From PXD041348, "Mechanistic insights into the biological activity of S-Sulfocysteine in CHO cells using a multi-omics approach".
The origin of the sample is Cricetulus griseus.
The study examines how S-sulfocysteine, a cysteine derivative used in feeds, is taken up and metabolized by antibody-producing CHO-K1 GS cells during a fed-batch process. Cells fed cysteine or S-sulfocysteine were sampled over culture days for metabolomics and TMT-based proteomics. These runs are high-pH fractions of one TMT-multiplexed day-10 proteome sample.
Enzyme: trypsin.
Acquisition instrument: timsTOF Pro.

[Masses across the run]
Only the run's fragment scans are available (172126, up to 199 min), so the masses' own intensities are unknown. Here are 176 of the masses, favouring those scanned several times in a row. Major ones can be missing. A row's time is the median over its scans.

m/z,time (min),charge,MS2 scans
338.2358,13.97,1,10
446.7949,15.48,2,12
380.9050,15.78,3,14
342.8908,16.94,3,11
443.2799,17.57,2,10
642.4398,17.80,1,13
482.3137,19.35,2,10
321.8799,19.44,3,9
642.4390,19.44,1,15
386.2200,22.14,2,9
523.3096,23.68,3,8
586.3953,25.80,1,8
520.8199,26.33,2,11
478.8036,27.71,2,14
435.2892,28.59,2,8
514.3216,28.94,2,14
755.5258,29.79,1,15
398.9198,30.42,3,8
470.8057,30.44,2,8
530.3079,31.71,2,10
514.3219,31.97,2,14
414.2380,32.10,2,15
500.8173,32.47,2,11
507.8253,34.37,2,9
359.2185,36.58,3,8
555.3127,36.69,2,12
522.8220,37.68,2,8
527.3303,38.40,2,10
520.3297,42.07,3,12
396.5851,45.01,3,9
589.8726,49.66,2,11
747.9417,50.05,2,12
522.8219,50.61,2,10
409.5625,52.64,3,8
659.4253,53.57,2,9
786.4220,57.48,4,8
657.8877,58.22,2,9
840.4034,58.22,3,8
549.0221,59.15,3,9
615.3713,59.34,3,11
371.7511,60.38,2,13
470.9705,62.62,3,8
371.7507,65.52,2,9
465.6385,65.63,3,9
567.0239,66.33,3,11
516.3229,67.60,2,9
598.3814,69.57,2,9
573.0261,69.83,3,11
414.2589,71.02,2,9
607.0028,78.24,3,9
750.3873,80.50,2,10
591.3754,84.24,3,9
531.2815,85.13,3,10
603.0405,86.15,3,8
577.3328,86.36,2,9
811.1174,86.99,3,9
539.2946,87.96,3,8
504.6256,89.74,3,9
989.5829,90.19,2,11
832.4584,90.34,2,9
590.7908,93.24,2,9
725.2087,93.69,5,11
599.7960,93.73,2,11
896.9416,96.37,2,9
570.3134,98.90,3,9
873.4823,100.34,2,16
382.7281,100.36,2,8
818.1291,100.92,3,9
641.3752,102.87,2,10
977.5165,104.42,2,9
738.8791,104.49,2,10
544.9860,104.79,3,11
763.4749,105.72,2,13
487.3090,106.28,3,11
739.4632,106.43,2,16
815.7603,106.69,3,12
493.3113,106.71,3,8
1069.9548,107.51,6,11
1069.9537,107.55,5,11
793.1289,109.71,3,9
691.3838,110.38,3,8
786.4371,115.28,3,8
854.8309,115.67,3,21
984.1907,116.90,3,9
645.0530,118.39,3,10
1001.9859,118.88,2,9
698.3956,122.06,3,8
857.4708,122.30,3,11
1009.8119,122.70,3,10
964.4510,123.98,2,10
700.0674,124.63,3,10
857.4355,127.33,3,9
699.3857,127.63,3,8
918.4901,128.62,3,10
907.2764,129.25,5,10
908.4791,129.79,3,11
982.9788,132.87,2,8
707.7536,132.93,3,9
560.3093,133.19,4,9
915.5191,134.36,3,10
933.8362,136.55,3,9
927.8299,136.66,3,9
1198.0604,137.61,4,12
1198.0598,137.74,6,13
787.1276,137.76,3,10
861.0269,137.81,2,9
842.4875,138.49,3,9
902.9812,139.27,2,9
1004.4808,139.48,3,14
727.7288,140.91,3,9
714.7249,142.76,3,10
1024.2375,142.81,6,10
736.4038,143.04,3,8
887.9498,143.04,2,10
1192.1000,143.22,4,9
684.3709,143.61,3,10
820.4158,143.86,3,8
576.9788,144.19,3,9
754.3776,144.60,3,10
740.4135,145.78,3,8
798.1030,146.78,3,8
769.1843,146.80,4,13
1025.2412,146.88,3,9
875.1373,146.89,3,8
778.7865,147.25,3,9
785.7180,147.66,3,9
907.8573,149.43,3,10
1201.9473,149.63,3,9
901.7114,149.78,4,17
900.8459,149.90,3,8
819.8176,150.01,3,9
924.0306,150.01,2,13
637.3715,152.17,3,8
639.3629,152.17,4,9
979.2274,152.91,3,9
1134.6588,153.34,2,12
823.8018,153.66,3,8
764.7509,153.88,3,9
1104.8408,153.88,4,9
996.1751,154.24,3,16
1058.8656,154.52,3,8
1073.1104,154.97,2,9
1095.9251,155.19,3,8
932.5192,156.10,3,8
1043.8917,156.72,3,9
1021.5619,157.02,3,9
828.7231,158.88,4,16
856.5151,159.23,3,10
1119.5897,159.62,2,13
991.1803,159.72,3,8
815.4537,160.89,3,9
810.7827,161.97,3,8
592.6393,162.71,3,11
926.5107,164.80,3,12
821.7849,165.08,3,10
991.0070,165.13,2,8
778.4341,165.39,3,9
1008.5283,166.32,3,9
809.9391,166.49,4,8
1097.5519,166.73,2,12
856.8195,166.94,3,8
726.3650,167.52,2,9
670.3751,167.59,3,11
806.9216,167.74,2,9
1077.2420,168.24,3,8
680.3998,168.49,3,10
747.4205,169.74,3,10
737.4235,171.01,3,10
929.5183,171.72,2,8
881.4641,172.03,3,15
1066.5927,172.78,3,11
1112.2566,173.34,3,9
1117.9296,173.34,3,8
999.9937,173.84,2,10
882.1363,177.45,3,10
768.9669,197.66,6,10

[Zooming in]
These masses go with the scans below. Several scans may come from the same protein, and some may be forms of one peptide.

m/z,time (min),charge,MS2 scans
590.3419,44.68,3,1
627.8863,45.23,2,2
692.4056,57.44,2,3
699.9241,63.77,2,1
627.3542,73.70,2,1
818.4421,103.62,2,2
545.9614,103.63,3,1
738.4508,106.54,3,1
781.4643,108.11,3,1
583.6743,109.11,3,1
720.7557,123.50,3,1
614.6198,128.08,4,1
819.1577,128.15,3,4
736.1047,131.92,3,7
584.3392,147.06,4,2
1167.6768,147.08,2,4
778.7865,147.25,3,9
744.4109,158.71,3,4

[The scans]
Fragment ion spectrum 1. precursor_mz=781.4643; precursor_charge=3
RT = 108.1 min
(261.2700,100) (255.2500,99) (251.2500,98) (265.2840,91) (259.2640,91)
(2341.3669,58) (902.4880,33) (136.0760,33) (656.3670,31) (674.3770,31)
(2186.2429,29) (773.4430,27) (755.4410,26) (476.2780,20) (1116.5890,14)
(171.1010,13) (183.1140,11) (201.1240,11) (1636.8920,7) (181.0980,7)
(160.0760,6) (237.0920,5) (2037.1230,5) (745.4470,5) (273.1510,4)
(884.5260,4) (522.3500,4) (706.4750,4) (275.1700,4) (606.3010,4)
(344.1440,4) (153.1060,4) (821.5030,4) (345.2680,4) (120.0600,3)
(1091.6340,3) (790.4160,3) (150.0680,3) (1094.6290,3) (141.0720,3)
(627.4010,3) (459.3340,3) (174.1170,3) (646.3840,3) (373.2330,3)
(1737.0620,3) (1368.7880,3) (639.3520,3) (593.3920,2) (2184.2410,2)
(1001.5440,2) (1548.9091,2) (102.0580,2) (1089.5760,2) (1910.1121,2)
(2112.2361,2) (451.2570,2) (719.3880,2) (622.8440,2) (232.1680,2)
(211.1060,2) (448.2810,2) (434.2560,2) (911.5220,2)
Candidates:
#1 [TMTpro]-EGDLALADK[TMTpro]DLAAK[TMTpro] [90%]
Protein: Protein AHNAK2 isoform X2 (Ahnak2, A0A9J7FZR3)
Explained peaks: 434.26 -> b1 | 522.35 -> y2 | 593.39 -> y3 | 606.30 -> b3 | 627.40 -> y6²⁺ | 706.48 -> y4 | 719.39 -> b4 | 790.42 -> b5 | 821.50 -> y5 | 902.49 -> b12-NH3²⁺ | 1089.58 -> b8 | 1636.89 -> b10 | 1737.06 -> y11

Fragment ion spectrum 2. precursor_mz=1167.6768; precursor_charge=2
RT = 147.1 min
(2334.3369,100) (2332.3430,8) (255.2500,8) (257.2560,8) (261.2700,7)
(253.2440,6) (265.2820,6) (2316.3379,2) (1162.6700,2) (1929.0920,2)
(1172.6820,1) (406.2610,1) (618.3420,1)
Candidates:
#1 [TMTpro]-TPDLSIQLPSADLEVK[TMTpro] [60%]
Protein: Protein AHNAK2 isoform X2 (Ahnak2, A0A9J7FZR3), if the peptide is right
Explained peaks: 406.26 -> b1 | 618.34 -> b3 | 1162.67 -> y8 | 1172.68 -> b8 | 1929.09 -> y15 | 2334.34 -> precursor

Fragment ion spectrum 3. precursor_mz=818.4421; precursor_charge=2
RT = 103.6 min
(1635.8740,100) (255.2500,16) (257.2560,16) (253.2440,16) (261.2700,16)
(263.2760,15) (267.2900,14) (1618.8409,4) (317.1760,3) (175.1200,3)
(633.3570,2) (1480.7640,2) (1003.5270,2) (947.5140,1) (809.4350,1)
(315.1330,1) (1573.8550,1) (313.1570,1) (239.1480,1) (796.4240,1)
Candidates:
#1 [TMTpro]-NVDSNLITWNR [90%]
Protein: Pachytene checkpoint protein 2 homolog (Trip13, A0A8C2LH85)
Explained peaks: 175.12 -> y1 | 633.36 -> b3 | 809.44 -> precursor-H2O²⁺ | 947.51 -> b6 | 1003.53 -> y8 | 1635.87 -> precursor

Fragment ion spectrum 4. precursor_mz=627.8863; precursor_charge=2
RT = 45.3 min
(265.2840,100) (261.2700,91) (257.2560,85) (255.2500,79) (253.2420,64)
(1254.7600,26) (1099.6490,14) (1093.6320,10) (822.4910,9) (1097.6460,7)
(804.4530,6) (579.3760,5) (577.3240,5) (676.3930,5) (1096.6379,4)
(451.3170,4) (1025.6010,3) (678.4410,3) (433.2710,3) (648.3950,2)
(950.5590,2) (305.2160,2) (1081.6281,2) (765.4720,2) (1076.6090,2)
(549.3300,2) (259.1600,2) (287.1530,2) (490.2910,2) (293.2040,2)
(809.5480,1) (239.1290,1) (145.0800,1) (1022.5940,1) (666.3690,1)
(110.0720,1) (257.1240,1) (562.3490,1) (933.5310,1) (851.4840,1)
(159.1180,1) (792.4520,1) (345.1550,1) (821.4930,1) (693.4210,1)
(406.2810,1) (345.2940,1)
Candidates:
#1 [TMTpro]-AGGSVGAK[TMTpro] [75%]
Protein: G protein-coupled receptor 162 (LOC100768504, A0A8C2LGC7), if the peptide is right
Explained peaks: 433.27 -> b2 | 451.32 -> y1 | 490.29 -> b3 | 549.33 -> a4 | 562.35 -> y3-NH3 | 577.32 -> b4 | 579.38 -> y3 | 648.40 -> a5 | 676.39 -> b5 | 678.44 -> y4 | 765.47 -> y5 | 804.45 -> b7 | 822.49 -> y6 | 1254.76 -> precursor

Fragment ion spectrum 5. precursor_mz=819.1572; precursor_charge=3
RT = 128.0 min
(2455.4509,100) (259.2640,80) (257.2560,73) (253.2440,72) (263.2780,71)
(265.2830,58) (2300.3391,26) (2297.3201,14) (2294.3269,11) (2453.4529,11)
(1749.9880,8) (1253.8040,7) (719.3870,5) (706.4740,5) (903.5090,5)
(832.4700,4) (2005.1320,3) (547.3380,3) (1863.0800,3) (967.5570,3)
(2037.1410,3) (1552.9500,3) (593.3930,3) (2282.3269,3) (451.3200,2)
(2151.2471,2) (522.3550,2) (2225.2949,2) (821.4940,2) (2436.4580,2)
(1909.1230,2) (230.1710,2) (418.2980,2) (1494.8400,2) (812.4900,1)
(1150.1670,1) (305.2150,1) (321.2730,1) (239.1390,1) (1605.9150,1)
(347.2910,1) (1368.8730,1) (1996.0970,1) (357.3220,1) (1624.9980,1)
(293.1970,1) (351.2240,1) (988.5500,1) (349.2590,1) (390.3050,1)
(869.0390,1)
Relative to scan 1, the neutral mass is about 113.08 Da heavier. Recurring here: that scan's y2, y3, y4 and y5. Shifted by that mass: that scan's b1 to 547.34 (b2 here), b3 to 719.39 (b4 here), b4 to 832.47 (b5 here), b5 to 903.51 (b6 here), b10 to 1749.99 (b11 here).
Candidates:
#1 [TMTpro]-LEGDLALADK[TMTpro]DLAAK[TMTpro] [90%]
Protein: Protein AHNAK2 isoform X2 (Ahnak2, A0A9J7FZR3)
Explained peaks: 305.22 -> intact tag | 390.31 -> a1 | 418.30 -> b1 | 451.32 -> y1 | 522.36 -> y2 | 547.34 -> b2 | 593.39 -> y3 | 706.47 -> y4 | 719.39 -> b4 | 812.49 -> y10²⁺ | 821.49 -> y5 | 832.47 -> b5 | 869.04 -> y11²⁺ | 903.51 -> b6 | 967.56 -> b13²⁺ | 1253.80 -> y6 | 1552.95 -> y9 | 1749.99 -> b11 | 1863.08 -> b12 | 1909.12 -> y13 | 2005.13 -> b14 | 2455.45 -> precursor

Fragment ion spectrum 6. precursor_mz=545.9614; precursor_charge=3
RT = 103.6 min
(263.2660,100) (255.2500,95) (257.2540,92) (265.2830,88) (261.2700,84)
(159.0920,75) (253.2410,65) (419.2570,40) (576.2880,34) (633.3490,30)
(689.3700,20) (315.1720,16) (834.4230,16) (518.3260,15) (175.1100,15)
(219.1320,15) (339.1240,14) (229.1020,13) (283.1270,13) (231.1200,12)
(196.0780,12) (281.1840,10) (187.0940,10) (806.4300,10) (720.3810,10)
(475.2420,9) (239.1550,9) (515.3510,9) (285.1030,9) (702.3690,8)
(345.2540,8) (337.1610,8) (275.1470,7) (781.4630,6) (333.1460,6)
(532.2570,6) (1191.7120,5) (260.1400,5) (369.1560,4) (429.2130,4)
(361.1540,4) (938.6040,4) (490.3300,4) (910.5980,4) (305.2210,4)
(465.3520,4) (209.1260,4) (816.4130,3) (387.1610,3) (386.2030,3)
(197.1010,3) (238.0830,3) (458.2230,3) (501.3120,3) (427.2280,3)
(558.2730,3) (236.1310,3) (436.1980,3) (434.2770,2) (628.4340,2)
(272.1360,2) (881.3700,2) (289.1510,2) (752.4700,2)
Candidates:
#1 [TMTpro]-NVDSNLITWNR [99%]
Protein: Pachytene checkpoint protein 2 homolog (Trip13, A0A8C2LH85)
Explained peaks: 159.09 -> W immonium | 272.14 -> y2-NH3 | 419.26 -> b1 | 475.24 -> y3 | 490.33 -> a2 | 518.33 -> b2 | 558.27 -> y4-H2O | 576.29 -> y4 | 633.35 -> b3 | 689.37 -> y5 | 702.37 -> b4-H2O | 720.38 -> b4 | 806.43 -> a5 | 816.41 -> b5-H2O | 834.42 -> b5

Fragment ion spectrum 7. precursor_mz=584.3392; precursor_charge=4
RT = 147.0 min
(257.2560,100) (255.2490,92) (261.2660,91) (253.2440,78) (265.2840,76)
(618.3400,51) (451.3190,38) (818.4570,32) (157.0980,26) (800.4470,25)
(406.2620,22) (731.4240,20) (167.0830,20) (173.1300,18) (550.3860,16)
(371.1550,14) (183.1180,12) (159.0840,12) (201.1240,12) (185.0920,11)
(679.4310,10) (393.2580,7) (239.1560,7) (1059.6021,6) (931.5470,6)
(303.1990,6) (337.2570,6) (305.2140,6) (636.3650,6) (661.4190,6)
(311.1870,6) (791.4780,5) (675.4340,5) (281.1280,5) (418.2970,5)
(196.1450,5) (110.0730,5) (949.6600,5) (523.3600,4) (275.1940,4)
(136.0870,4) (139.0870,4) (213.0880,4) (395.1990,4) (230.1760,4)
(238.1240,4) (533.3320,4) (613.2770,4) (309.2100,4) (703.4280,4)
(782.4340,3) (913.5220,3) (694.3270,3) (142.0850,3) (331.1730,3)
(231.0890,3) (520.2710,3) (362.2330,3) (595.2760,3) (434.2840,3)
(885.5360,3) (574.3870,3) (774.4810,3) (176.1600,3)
Candidates:
#1 [TMTpro]-TPDLSIQLPSADLEVK[TMTpro] [99%]
Protein: Protein AHNAK2 isoform X2 (Ahnak2, A0A9J7FZR3)
Explained peaks: 305.21 -> intact tag | 371.16 -> int. PSAD | 406.26 -> b1 | 451.32 -> y1 | 550.39 -> y2 | 618.34 -> b3 | 661.42 -> y3-H2O | 679.43 -> y3 | 703.43 -> a4 | 731.42 -> b4 | 800.45 -> b5-H2O | 818.46 -> b5 | 913.52 -> b6-H2O | 931.55 -> b6 | 1059.60 -> b7

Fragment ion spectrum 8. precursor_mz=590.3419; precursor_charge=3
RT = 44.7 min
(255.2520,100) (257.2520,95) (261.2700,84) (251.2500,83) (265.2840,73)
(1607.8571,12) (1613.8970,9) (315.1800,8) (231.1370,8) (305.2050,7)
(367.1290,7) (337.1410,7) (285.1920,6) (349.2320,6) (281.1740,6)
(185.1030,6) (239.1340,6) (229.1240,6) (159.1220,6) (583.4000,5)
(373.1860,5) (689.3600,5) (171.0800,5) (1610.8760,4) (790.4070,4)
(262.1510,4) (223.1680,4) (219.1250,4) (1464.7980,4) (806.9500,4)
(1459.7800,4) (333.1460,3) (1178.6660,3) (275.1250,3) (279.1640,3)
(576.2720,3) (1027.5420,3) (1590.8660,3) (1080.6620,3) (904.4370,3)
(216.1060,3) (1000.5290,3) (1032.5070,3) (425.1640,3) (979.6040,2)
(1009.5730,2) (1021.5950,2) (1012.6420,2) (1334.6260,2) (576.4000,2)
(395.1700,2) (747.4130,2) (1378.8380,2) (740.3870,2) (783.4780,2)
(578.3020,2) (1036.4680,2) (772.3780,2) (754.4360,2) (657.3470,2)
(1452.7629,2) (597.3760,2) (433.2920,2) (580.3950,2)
Candidates:
#1 [TMTpro]-K[TMTpro]QNTLGQESR [90%]
Protein: Protein AHNAK2 isoform X2 (Ahnak2, A0A9J7FZR3)
Explained peaks: 262.15 -> y2 | 373.19 -> y3-H2O | 433.29 -> b2²⁺ | 576.27 -> y5 | 597.38 -> b5²⁺ | 689.36 -> y6 | 754.44 -> b8²⁺ | 790.41 -> y7 | 904.44 -> y8 | 979.60 -> b3 | 1032.51 -> y9 | 1080.66 -> b4 | 1378.84 -> b7

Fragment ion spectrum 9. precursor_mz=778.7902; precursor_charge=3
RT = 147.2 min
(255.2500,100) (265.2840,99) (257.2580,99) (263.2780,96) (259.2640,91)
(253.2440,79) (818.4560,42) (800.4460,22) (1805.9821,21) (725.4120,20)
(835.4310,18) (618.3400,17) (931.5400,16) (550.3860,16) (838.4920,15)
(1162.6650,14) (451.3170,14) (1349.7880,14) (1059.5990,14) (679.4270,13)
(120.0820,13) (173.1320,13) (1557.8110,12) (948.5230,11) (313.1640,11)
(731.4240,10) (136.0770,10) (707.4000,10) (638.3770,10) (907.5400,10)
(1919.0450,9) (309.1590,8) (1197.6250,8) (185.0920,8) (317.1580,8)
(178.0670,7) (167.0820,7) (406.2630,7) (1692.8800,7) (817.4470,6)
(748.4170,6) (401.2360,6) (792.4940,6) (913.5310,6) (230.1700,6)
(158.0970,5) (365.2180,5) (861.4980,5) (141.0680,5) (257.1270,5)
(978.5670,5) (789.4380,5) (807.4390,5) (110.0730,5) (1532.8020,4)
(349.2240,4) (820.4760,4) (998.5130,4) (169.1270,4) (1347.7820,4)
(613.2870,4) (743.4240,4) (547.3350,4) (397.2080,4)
The same neutral mass as scan 7, in a different charge state and at about the same time. Recurring here: scan 7's b3, b4, b5, b6, b7, y1, y2 and y3.
Candidates:
#1 [TMTpro]-TPDLSIQLPSADLEVK[TMTpro] [90%]
Protein: Protein AHNAK2 isoform X2 (Ahnak2, A0A9J7FZR3)
Explained peaks: 406.26 -> b1 | 451.32 -> y1 | 550.39 -> y2 | 618.34 -> b3 | 638.38 -> y9²⁺ | 679.43 -> y3 | 731.42 -> b4 | 800.45 -> b5-H2O | 818.46 -> b5 | 907.54 -> y5 | 913.53 -> b6-H2O | 931.54 -> b6 | 1059.60 -> b7 | 1162.67 -> y8
Probable co-eluting peptide: [TMTpro]-YGISLC[Carbamidomethyl]QAILDETK[TMTpro]GDYEK[TMTpro], charge 4, m/z 779.67; its peaks: 725.41 -> b4 | 743.42 -> y3 | 838.49 -> b5 | 1197.63 -> b8 | 1347.78 -> y6 | 1692.88 -> y9 | 1805.98 -> y10 | 1919.05 -> y11

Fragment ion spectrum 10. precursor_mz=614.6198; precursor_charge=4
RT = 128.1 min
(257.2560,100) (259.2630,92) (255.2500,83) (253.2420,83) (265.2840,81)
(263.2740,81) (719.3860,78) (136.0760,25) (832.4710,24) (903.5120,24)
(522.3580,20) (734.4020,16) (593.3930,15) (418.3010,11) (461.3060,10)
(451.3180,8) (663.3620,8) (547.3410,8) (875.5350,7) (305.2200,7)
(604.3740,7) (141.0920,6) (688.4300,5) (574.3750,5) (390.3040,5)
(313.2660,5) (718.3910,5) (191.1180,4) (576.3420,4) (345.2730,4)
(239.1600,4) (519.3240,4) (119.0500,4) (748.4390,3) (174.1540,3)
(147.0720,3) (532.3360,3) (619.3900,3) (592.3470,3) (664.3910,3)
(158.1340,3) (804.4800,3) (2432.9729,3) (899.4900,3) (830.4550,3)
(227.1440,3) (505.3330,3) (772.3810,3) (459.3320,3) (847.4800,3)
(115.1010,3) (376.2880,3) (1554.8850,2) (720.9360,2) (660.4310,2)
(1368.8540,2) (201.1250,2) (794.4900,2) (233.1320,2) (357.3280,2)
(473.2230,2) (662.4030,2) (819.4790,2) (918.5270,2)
Same neutral mass as scan 5, at another charge and at about the same time. The peaks in common include scan 5's b1, b2, b4, b5, b6, y1, y2 and y3.
Candidates:
#1 [TMTpro]-LEGDLALADK[TMTpro]DLAAK[TMTpro] [99%]
Protein: Protein AHNAK2 isoform X2 (Ahnak2, A0A9J7FZR3)
Explained peaks: 390.30 -> a1 | 418.30 -> b1 | 451.32 -> y1 | 505.33 -> y2-NH3 | 522.36 -> y2 | 547.34 -> b2 | 593.39 -> y3 | 604.37 -> b3 | 663.36 -> int. DK[TMTpro]D | 719.39 -> b4 | 734.40 -> int. ADK[TMTpro]D | 804.48 -> y5-NH3 | 832.47 -> b5 | 903.51 -> b6 | 1368.85 -> y7

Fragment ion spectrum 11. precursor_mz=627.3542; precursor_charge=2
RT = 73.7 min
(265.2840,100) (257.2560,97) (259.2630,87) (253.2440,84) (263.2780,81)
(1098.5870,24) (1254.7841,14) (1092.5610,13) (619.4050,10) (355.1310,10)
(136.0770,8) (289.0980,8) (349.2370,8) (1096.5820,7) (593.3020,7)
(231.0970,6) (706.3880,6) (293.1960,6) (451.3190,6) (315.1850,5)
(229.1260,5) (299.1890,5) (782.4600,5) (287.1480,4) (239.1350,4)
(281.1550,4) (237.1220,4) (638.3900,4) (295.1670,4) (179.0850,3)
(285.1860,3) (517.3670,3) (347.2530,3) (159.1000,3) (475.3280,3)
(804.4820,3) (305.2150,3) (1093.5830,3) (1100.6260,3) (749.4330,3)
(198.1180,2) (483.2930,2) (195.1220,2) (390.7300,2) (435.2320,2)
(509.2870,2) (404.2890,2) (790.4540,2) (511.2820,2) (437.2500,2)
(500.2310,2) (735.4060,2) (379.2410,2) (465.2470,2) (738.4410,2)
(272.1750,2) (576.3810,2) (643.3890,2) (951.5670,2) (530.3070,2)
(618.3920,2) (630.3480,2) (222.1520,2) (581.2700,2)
Candidates:
#1 [TMTpro]-C[Carbamidomethyl]QIIYPR [90%]
Protein: Pachytene checkpoint protein 2 homolog (Trip13, A0A8C2LH85)
Explained peaks: 136.08 -> Y immonium | 272.18 -> y2 | 305.22 -> intact tag | 435.23 -> y3 | 437.25 -> a1 | 465.25 -> b1 | 530.31 -> y4-H2O | 593.30 -> b2 | 706.39 -> b3

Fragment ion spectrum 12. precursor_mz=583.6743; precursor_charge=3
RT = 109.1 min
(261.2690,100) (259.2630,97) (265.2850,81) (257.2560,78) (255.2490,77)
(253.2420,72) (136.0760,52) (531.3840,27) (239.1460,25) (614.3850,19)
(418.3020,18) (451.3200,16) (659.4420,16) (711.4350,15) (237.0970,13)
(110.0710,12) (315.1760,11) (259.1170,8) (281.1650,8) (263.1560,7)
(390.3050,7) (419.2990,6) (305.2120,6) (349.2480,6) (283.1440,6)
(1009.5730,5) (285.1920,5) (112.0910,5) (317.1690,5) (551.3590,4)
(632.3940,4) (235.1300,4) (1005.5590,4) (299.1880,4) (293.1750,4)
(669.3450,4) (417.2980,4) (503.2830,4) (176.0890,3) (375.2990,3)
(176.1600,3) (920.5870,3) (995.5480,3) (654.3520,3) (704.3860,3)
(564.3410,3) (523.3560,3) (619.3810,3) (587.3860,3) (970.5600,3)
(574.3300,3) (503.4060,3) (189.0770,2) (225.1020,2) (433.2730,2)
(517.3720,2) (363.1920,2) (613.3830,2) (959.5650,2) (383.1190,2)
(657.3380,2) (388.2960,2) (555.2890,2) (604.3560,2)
Candidates:
#1 [TMTpro]-ILQYSEPYK[TMTpro] [98%]
Protein: Protein AHNAK2 isoform X2 (Ahnak2, A0A9J7FZR3)
Explained peaks: 136.08 -> Y immonium | 390.31 -> a1 | 418.30 -> b1 | 451.32 -> y1 | 531.38 -> b2 | 614.39 -> y2 | 659.44 -> b3 | 711.44 -> y3

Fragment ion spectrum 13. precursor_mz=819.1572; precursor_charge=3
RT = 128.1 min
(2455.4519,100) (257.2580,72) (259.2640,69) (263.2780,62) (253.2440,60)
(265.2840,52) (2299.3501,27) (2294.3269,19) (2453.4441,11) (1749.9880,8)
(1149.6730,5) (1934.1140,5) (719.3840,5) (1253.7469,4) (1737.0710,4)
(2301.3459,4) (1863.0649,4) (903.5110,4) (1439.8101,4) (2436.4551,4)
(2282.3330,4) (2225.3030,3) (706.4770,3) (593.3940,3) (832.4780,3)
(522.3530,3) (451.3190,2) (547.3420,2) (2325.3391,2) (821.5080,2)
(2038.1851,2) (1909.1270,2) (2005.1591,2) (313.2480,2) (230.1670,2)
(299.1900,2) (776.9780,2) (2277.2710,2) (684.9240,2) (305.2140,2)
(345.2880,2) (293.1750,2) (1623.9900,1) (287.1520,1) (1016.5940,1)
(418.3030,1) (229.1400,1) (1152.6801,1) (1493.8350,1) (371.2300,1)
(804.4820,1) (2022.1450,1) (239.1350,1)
The same precursor as scan 5 and at about the same time. Shared peaks include scan 5's b12, b14, y1, y2, y3, y4, y5 and y13.
Candidates:
#1 [TMTpro]-LEGDLALADK[TMTpro]DLAAK[TMTpro] [90%]
Protein: Protein AHNAK2 isoform X2 (Ahnak2, A0A9J7FZR3)
Explained peaks: 305.21 -> intact tag | 418.30 -> b1 | 451.32 -> y1 | 522.35 -> y2 | 547.34 -> b2 | 593.39 -> y3 | 684.92 -> y7²⁺ | 706.48 -> y4 | 719.38 -> b4 | 776.98 -> y9²⁺ | 804.48 -> y5-NH3 | 821.51 -> y5 | 832.48 -> b5 | 903.51 -> b6 | 1016.59 -> b7 | 1623.99 -> y10 | 1737.07 -> y11 | 1749.99 -> b11 | 1863.06 -> b12 | 1909.13 -> y13 | 1934.11 -> b13 | 2005.16 -> b14 | 2038.19 -> y14 | 2455.45 -> precursor

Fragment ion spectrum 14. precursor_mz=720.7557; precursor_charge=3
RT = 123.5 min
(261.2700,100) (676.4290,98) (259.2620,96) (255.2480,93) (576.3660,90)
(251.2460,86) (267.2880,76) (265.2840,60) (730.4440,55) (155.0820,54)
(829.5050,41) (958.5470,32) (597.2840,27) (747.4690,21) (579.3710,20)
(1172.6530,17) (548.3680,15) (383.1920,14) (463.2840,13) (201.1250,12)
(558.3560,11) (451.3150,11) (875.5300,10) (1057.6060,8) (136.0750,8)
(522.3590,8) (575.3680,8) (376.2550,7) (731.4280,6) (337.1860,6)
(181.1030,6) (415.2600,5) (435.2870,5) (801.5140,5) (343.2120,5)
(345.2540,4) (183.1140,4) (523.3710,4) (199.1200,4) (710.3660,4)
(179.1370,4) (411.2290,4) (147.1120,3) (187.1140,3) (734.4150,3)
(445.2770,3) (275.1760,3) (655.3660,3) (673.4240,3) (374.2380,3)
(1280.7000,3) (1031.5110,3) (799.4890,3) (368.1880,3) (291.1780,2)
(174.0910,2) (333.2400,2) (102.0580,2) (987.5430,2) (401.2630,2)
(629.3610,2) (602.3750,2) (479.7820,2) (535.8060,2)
Candidates:
#1 [TMTpro]-ASLPGVEVDIQAPGAK[TMTpro] [99%]
Protein: Protein AHNAK2 isoform X2 (Ahnak2, A0A9J7FZR3)
Explained peaks: 374.24 -> y5²⁺ | 376.26 -> b1 | 383.19 -> int. PGVE | 435.29 -> a2 | 445.28 -> b2-H2O | 451.32 -> y1 | 463.28 -> b2 | 522.36 -> y2 | 548.37 -> a3 | 558.36 -> b3-H2O | 576.37 -> b3 | 579.37 -> y3 | 597.28 -> int. PGVEVD | 673.42 -> b4 | 676.43 -> y4 | 730.44 -> b5 | 747.47 -> y5 | 801.51 -> a6 | 829.51 -> b6 | 875.53 -> y6 | 958.55 -> b7 | 1057.61 -> b8 | 1172.65 -> b9

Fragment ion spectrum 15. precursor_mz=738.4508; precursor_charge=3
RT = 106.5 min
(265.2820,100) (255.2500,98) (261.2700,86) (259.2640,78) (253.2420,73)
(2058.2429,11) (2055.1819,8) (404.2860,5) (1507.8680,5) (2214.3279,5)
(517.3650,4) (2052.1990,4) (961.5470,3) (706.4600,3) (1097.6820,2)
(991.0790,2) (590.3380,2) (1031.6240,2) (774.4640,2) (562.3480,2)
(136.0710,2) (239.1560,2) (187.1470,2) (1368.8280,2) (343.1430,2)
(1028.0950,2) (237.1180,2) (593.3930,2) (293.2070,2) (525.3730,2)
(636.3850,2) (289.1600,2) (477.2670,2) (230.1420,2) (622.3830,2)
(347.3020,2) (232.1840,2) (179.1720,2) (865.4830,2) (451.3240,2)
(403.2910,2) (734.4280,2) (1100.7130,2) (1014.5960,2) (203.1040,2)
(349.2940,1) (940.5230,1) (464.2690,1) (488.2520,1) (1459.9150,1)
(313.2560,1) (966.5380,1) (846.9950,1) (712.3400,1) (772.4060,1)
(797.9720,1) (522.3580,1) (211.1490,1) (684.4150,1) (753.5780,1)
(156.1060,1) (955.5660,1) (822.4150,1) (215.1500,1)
Relative to scan 1, the neutral mass is about 129.04 Da lighter. Shared peaks include scan 1's y2 and y3. Moved by the same mass: scan 1's b3 to 477.27 (b2 here), b4 to 590.34 (b3 here), b10 to 1507.87 (b9 here).
Candidates:
#1 [TMTpro]-GDLALADK[TMTpro]DLAAK[TMTpro] [75%]
Protein: Protein AHNAK2 isoform X2 (Ahnak2, A0A9J7FZR3), if the peptide is right
Explained peaks: 451.32 -> y1 | 477.27 -> b2 | 522.36 -> y2 | 562.35 -> a3 | 590.34 -> b3 | 593.39 -> y3 | 774.46 -> b5 | 1368.83 -> y7 | 1507.87 -> b9

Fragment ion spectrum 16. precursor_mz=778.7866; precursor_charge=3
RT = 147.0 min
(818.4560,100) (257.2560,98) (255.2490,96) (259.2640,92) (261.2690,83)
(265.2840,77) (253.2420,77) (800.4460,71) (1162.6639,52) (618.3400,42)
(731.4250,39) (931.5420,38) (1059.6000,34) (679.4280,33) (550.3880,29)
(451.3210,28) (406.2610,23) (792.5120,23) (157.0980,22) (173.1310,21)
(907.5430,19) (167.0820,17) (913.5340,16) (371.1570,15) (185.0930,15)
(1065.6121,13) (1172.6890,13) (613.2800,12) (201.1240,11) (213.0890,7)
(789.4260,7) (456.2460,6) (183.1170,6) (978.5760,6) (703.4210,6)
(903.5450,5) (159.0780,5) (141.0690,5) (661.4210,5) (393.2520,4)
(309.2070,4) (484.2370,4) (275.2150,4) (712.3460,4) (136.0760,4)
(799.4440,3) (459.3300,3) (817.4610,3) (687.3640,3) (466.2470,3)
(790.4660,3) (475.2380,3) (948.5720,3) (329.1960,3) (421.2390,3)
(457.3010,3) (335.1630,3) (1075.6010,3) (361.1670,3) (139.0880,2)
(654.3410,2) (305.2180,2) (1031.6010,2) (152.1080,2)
The same neutral mass as scan 7, at another charge and at about the same time. The peaks in common include scan 7's b3, b4, b5, b6, b7, y1, y2 and y3.
Candidates:
#1 [TMTpro]-TPDLSIQLPSADLEVK[TMTpro] [99%]
Protein: Protein AHNAK2 isoform X2 (Ahnak2, A0A9J7FZR3)
Explained peaks: 157.10 -> int. PS-CO | 159.08 -> int. SA | 167.08 -> int. PS-H2O | 185.09 -> int. PS | 201.12 -> int. LS | 213.09 -> int. PD | 371.16 -> int. PSAD | 406.26 -> b1 | 451.32 -> y1 | 484.24 -> int. PSADL | 550.39 -> y2 | 613.28 -> int. PSADLE | 618.34 -> b3 | 654.34 -> int. PDLSIQ | 661.42 -> y3-H2O | 679.43 -> y3 | 731.43 -> b4 | 790.47 -> a5 | 792.51 -> y4 | 800.45 -> b5-H2O | 818.46 -> b5 | 903.55 -> a6 | 907.54 -> y5 | 913.53 -> b6-H2O | 931.54 -> b6 | 978.58 -> y6 | 1031.60 -> a7 | 1059.60 -> b7 | 1065.61 -> y7 | 1162.66 -> y8 | 1172.69 -> b8

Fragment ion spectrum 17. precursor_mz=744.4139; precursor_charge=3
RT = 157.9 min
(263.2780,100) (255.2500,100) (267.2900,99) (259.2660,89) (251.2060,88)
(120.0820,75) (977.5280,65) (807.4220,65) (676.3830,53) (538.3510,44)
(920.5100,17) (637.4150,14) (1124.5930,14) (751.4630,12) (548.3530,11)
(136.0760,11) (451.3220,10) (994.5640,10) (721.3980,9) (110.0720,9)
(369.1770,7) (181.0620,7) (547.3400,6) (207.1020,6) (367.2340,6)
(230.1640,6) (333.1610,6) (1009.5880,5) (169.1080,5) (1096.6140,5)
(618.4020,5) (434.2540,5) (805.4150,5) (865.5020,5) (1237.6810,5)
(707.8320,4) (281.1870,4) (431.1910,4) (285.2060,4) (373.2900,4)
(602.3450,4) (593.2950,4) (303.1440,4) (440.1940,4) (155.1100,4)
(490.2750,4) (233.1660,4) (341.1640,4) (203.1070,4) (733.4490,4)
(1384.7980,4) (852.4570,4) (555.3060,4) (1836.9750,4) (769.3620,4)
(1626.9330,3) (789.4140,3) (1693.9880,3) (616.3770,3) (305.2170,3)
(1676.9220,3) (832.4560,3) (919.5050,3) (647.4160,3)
Candidates:
#1 [TMTpro]-ELEMIGFIENNVSK[TMTpro] [99%]
Protein: Pachytene checkpoint protein 2 homolog (Trip13, A0A8C2LH85)
Explained peaks: 120.08 -> F immonium | 367.23 -> y4-H2O²⁺ | 434.25 -> b1 | 451.32 -> y1 | 538.35 -> y2 | 547.34 -> b2 | 637.42 -> y3 | 676.38 -> b3 | 733.45 -> y4-H2O | 751.46 -> y4 | 789.41 -> b4-H2O | 807.42 -> b4 | 865.50 -> y5 | 920.51 -> b5 | 977.53 -> b6 | 1124.59 -> b7 | 1237.68 -> b8

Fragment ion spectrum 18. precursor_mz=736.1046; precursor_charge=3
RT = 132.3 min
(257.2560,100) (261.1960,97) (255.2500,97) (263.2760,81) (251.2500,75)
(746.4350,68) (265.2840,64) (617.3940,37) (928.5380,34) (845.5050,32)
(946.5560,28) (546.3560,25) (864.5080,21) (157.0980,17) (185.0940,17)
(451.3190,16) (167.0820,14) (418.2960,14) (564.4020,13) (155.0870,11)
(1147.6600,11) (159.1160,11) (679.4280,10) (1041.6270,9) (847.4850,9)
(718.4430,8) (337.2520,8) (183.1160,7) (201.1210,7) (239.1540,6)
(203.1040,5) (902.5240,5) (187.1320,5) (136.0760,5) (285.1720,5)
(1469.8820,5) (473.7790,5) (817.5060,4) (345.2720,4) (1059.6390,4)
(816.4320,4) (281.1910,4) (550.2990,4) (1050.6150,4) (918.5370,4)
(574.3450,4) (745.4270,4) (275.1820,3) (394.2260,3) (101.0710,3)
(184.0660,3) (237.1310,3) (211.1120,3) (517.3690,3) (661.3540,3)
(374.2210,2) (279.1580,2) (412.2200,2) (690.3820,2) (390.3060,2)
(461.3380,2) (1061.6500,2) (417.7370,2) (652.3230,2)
Candidates:
#1 [TMTpro]-LQAEVTLPSVQGDLK[TMTpro] [99%]
Protein: Protein AHNAK2 isoform X2 (Ahnak2, A0A9J7FZR3)
Explained peaks: 101.07 -> Q immonium | 390.31 -> a1 | 412.22 -> int. PSVQ | 418.30 -> b1 | 451.32 -> y1 | 473.78 -> y6-NH3²⁺ | 546.36 -> b2 | 564.40 -> y2 | 617.39 -> b3 | 679.43 -> y3 | 718.44 -> y4-H2O | 746.44 -> b4 | 817.51 -> a5 | 845.51 -> b5 | 847.49 -> y5-NH3 | 864.51 -> y5 | 928.54 -> b6-H2O | 946.56 -> b6 | 1041.63 -> b7-H2O | 1050.62 -> y7 | 1059.64 -> b7 | 1147.66 -> y8

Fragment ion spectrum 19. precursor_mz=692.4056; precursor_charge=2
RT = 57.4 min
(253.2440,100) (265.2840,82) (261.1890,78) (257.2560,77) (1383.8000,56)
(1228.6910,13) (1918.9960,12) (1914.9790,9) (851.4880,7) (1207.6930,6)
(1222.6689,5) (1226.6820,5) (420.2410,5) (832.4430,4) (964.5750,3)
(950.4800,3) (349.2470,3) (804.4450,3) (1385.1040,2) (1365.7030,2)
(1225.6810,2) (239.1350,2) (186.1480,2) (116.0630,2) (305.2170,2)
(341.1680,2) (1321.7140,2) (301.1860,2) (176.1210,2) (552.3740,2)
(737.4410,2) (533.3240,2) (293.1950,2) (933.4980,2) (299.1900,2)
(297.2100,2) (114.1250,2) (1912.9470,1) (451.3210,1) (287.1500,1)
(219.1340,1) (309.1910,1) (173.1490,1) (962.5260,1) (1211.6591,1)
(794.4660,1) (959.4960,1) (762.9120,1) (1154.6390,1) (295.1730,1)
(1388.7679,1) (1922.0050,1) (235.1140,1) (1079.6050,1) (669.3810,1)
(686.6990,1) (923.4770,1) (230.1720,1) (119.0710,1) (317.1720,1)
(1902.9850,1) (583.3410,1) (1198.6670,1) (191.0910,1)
Candidates: not identified

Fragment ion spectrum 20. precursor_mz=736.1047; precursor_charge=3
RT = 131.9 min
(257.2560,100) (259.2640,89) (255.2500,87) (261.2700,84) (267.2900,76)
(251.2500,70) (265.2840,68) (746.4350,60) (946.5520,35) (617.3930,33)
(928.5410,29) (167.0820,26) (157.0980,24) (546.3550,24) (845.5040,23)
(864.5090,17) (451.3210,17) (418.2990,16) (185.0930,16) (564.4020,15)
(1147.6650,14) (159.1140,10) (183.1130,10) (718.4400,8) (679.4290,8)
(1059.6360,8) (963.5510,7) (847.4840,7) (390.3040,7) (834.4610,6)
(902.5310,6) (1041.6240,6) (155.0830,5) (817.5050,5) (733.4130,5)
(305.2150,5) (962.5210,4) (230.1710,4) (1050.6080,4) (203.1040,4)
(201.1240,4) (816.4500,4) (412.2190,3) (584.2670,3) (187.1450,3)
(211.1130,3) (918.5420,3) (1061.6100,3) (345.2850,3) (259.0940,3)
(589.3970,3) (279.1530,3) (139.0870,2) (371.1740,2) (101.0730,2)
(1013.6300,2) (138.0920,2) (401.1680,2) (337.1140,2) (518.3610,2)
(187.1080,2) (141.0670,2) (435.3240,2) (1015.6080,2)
Same precursor as scan 18 and at about the same time. Recurring here: that scan's b6, b7, y1, y2, y3, y5, y7 and y8.
Candidates:
#1 [TMTpro]-LQAEVTLPSVQGDLK[TMTpro] [99%]
Protein: Protein AHNAK2 isoform X2 (Ahnak2, A0A9J7FZR3)
Explained peaks: 305.22 -> intact tag | 390.30 -> a1 | 412.22 -> int. PSVQ | 418.30 -> b1 | 451.32 -> y1 | 518.36 -> a2 | 546.36 -> b2 | 564.40 -> y2 | 584.27 -> int. PSVQGD | 589.40 -> a3 | 617.39 -> b3 | 679.43 -> y3 | 718.44 -> y4-H2O | 746.44 -> b4 | 817.51 -> a5 | 845.50 -> b5 | 847.48 -> y5-NH3 | 864.51 -> y5 | 928.54 -> b6-H2O | 946.55 -> b6 | 1041.62 -> b7-H2O | 1050.61 -> y7 | 1059.64 -> b7 | 1147.67 -> y8

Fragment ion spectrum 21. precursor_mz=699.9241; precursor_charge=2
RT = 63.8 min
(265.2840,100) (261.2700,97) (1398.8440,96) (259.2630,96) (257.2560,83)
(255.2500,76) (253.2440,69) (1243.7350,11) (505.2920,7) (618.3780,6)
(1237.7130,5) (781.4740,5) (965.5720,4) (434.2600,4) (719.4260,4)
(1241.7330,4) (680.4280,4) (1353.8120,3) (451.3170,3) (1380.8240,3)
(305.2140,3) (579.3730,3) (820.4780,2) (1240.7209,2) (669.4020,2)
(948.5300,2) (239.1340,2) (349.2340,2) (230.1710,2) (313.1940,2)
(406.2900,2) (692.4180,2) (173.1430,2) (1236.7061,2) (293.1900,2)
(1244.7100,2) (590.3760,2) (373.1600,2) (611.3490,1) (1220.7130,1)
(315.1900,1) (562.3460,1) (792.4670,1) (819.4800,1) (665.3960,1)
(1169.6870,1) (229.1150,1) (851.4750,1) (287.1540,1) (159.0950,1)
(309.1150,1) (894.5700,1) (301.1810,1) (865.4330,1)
Candidates:
#1 [TMTpro]-EAITTQK[TMTpro] [90%]
Protein: Protein AHNAK2 isoform X2 (Ahnak2, A0A9J7FZR3)
Explained peaks: 305.21 -> intact tag | 434.26 -> b1 | 451.32 -> y1 | 505.29 -> b2 | 562.35 -> y2-NH3 | 579.37 -> y2 | 590.38 -> a3 | 618.38 -> b3 | 680.43 -> y3 | 719.43 -> b4 | 781.47 -> y4 | 820.48 -> b5 | 894.57 -> y5 | 948.53 -> b6 | 1398.84 -> precursor

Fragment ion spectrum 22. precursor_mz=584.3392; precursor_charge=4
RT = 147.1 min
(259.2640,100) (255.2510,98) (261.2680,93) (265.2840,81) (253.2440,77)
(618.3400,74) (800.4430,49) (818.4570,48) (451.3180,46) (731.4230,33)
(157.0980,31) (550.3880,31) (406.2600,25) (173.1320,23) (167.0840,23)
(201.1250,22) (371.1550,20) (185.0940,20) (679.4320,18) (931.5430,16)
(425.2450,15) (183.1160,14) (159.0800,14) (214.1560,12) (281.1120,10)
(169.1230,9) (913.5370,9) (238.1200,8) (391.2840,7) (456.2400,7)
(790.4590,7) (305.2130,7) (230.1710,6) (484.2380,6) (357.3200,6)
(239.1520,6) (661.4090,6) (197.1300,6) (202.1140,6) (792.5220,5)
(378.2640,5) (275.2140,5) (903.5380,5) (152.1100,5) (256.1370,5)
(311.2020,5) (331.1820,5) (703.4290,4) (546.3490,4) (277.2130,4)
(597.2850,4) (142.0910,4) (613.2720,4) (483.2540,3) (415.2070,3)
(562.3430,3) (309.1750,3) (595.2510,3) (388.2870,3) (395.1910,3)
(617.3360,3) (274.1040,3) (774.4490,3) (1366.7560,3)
The same precursor as scan 7 and at about the same time. Recurring here: scan 7's b1, b3, b4, b5, b6, y1, y2 and y3.
Candidates:
#1 [TMTpro]-TPDLSIQLPSADLEVK[TMTpro] [99%]
Protein: Protein AHNAK2 isoform X2 (Ahnak2, A0A9J7FZR3)
Explained peaks: 274.10 -> int. SAD | 305.21 -> intact tag | 371.16 -> int. PSAD | 378.26 -> a1 | 406.26 -> b1 | 451.32 -> y1 | 484.24 -> int. PSADL | 550.39 -> y2 | 618.34 -> b3 | 661.41 -> y3-H2O | 679.43 -> y3 | 703.43 -> a4 | 731.42 -> b4 | 790.46 -> a5 | 792.52 -> y4 | 800.44 -> b5-H2O | 818.46 -> b5 | 913.54 -> b6-H2O | 931.54 -> b6

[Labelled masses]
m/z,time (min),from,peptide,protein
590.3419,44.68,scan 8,[TMTpro]-K[TMTpro]QNTLGQESR,Ahnak2
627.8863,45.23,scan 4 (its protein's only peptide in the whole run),[TMTpro]-AGGSVGAK[TMTpro] (uncertain),"G protein-coupled receptor 162 (A0A8C2LGC7), if the peptide is right (rests on one peptide)"
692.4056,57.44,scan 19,unknown,-
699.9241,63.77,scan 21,[TMTpro]-EAITTQK[TMTpro],Ahnak2
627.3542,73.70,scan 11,[TMTpro]-C[Carbamidomethyl]QIIYPR,Trip13
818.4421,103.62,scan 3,[TMTpro]-NVDSNLITWNR,Trip13
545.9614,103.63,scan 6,[TMTpro]-NVDSNLITWNR,Trip13
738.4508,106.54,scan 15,[TMTpro]-GDLALADK[TMTpro]DLAAK[TMTpro] (uncertain),"Ahnak2, if the peptide is right"
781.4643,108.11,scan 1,[TMTpro]-EGDLALADK[TMTpro]DLAAK[TMTpro],Ahnak2
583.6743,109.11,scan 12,[TMTpro]-ILQYSEPYK[TMTpro],Ahnak2
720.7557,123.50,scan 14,[TMTpro]-ASLPGVEVDIQAPGAK[TMTpro],Ahnak2
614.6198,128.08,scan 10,[TMTpro]-LEGDLALADK[TMTpro]DLAAK[TMTpro],Ahnak2
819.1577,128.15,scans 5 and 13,[TMTpro]-LEGDLALADK[TMTpro]DLAAK[TMTpro],Ahnak2
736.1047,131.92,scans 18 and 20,[TMTpro]-LQAEVTLPSVQGDLK[TMTpro],Ahnak2
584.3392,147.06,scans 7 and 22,[TMTpro]-TPDLSIQLPSADLEVK[TMTpro],Ahnak2
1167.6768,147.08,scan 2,[TMTpro]-TPDLSIQLPSADLEVK[TMTpro] (uncertain),"Ahnak2, if the peptide is right"
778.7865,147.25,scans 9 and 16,[TMTpro]-TPDLSIQLPSADLEVK[TMTpro],Ahnak2
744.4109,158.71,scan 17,[TMTpro]-ELEMIGFIENNVSK[TMTpro],Trip13

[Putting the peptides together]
- Scans 1, 5, 7, 8, 9, 10, 12, 13, 14, 16, 18, 20, 21 and 22: 8 peptides of Protein AHNAK2 isoform X2 (Ahnak2, A0A9J7FZR3). These scans cover residues 177-185, 558-564, 598-607, 760-790 and 825-855 of its 6223 residues. Scans 2 and 15 may belong here too.
- Scans 3, 6, 11 and 17: 3 peptides of Pachytene checkpoint protein 2 homolog (Trip13, A0A8C2LH85). These scans cover residues 163-173, 341-347 and 355-368 of its 432 residues.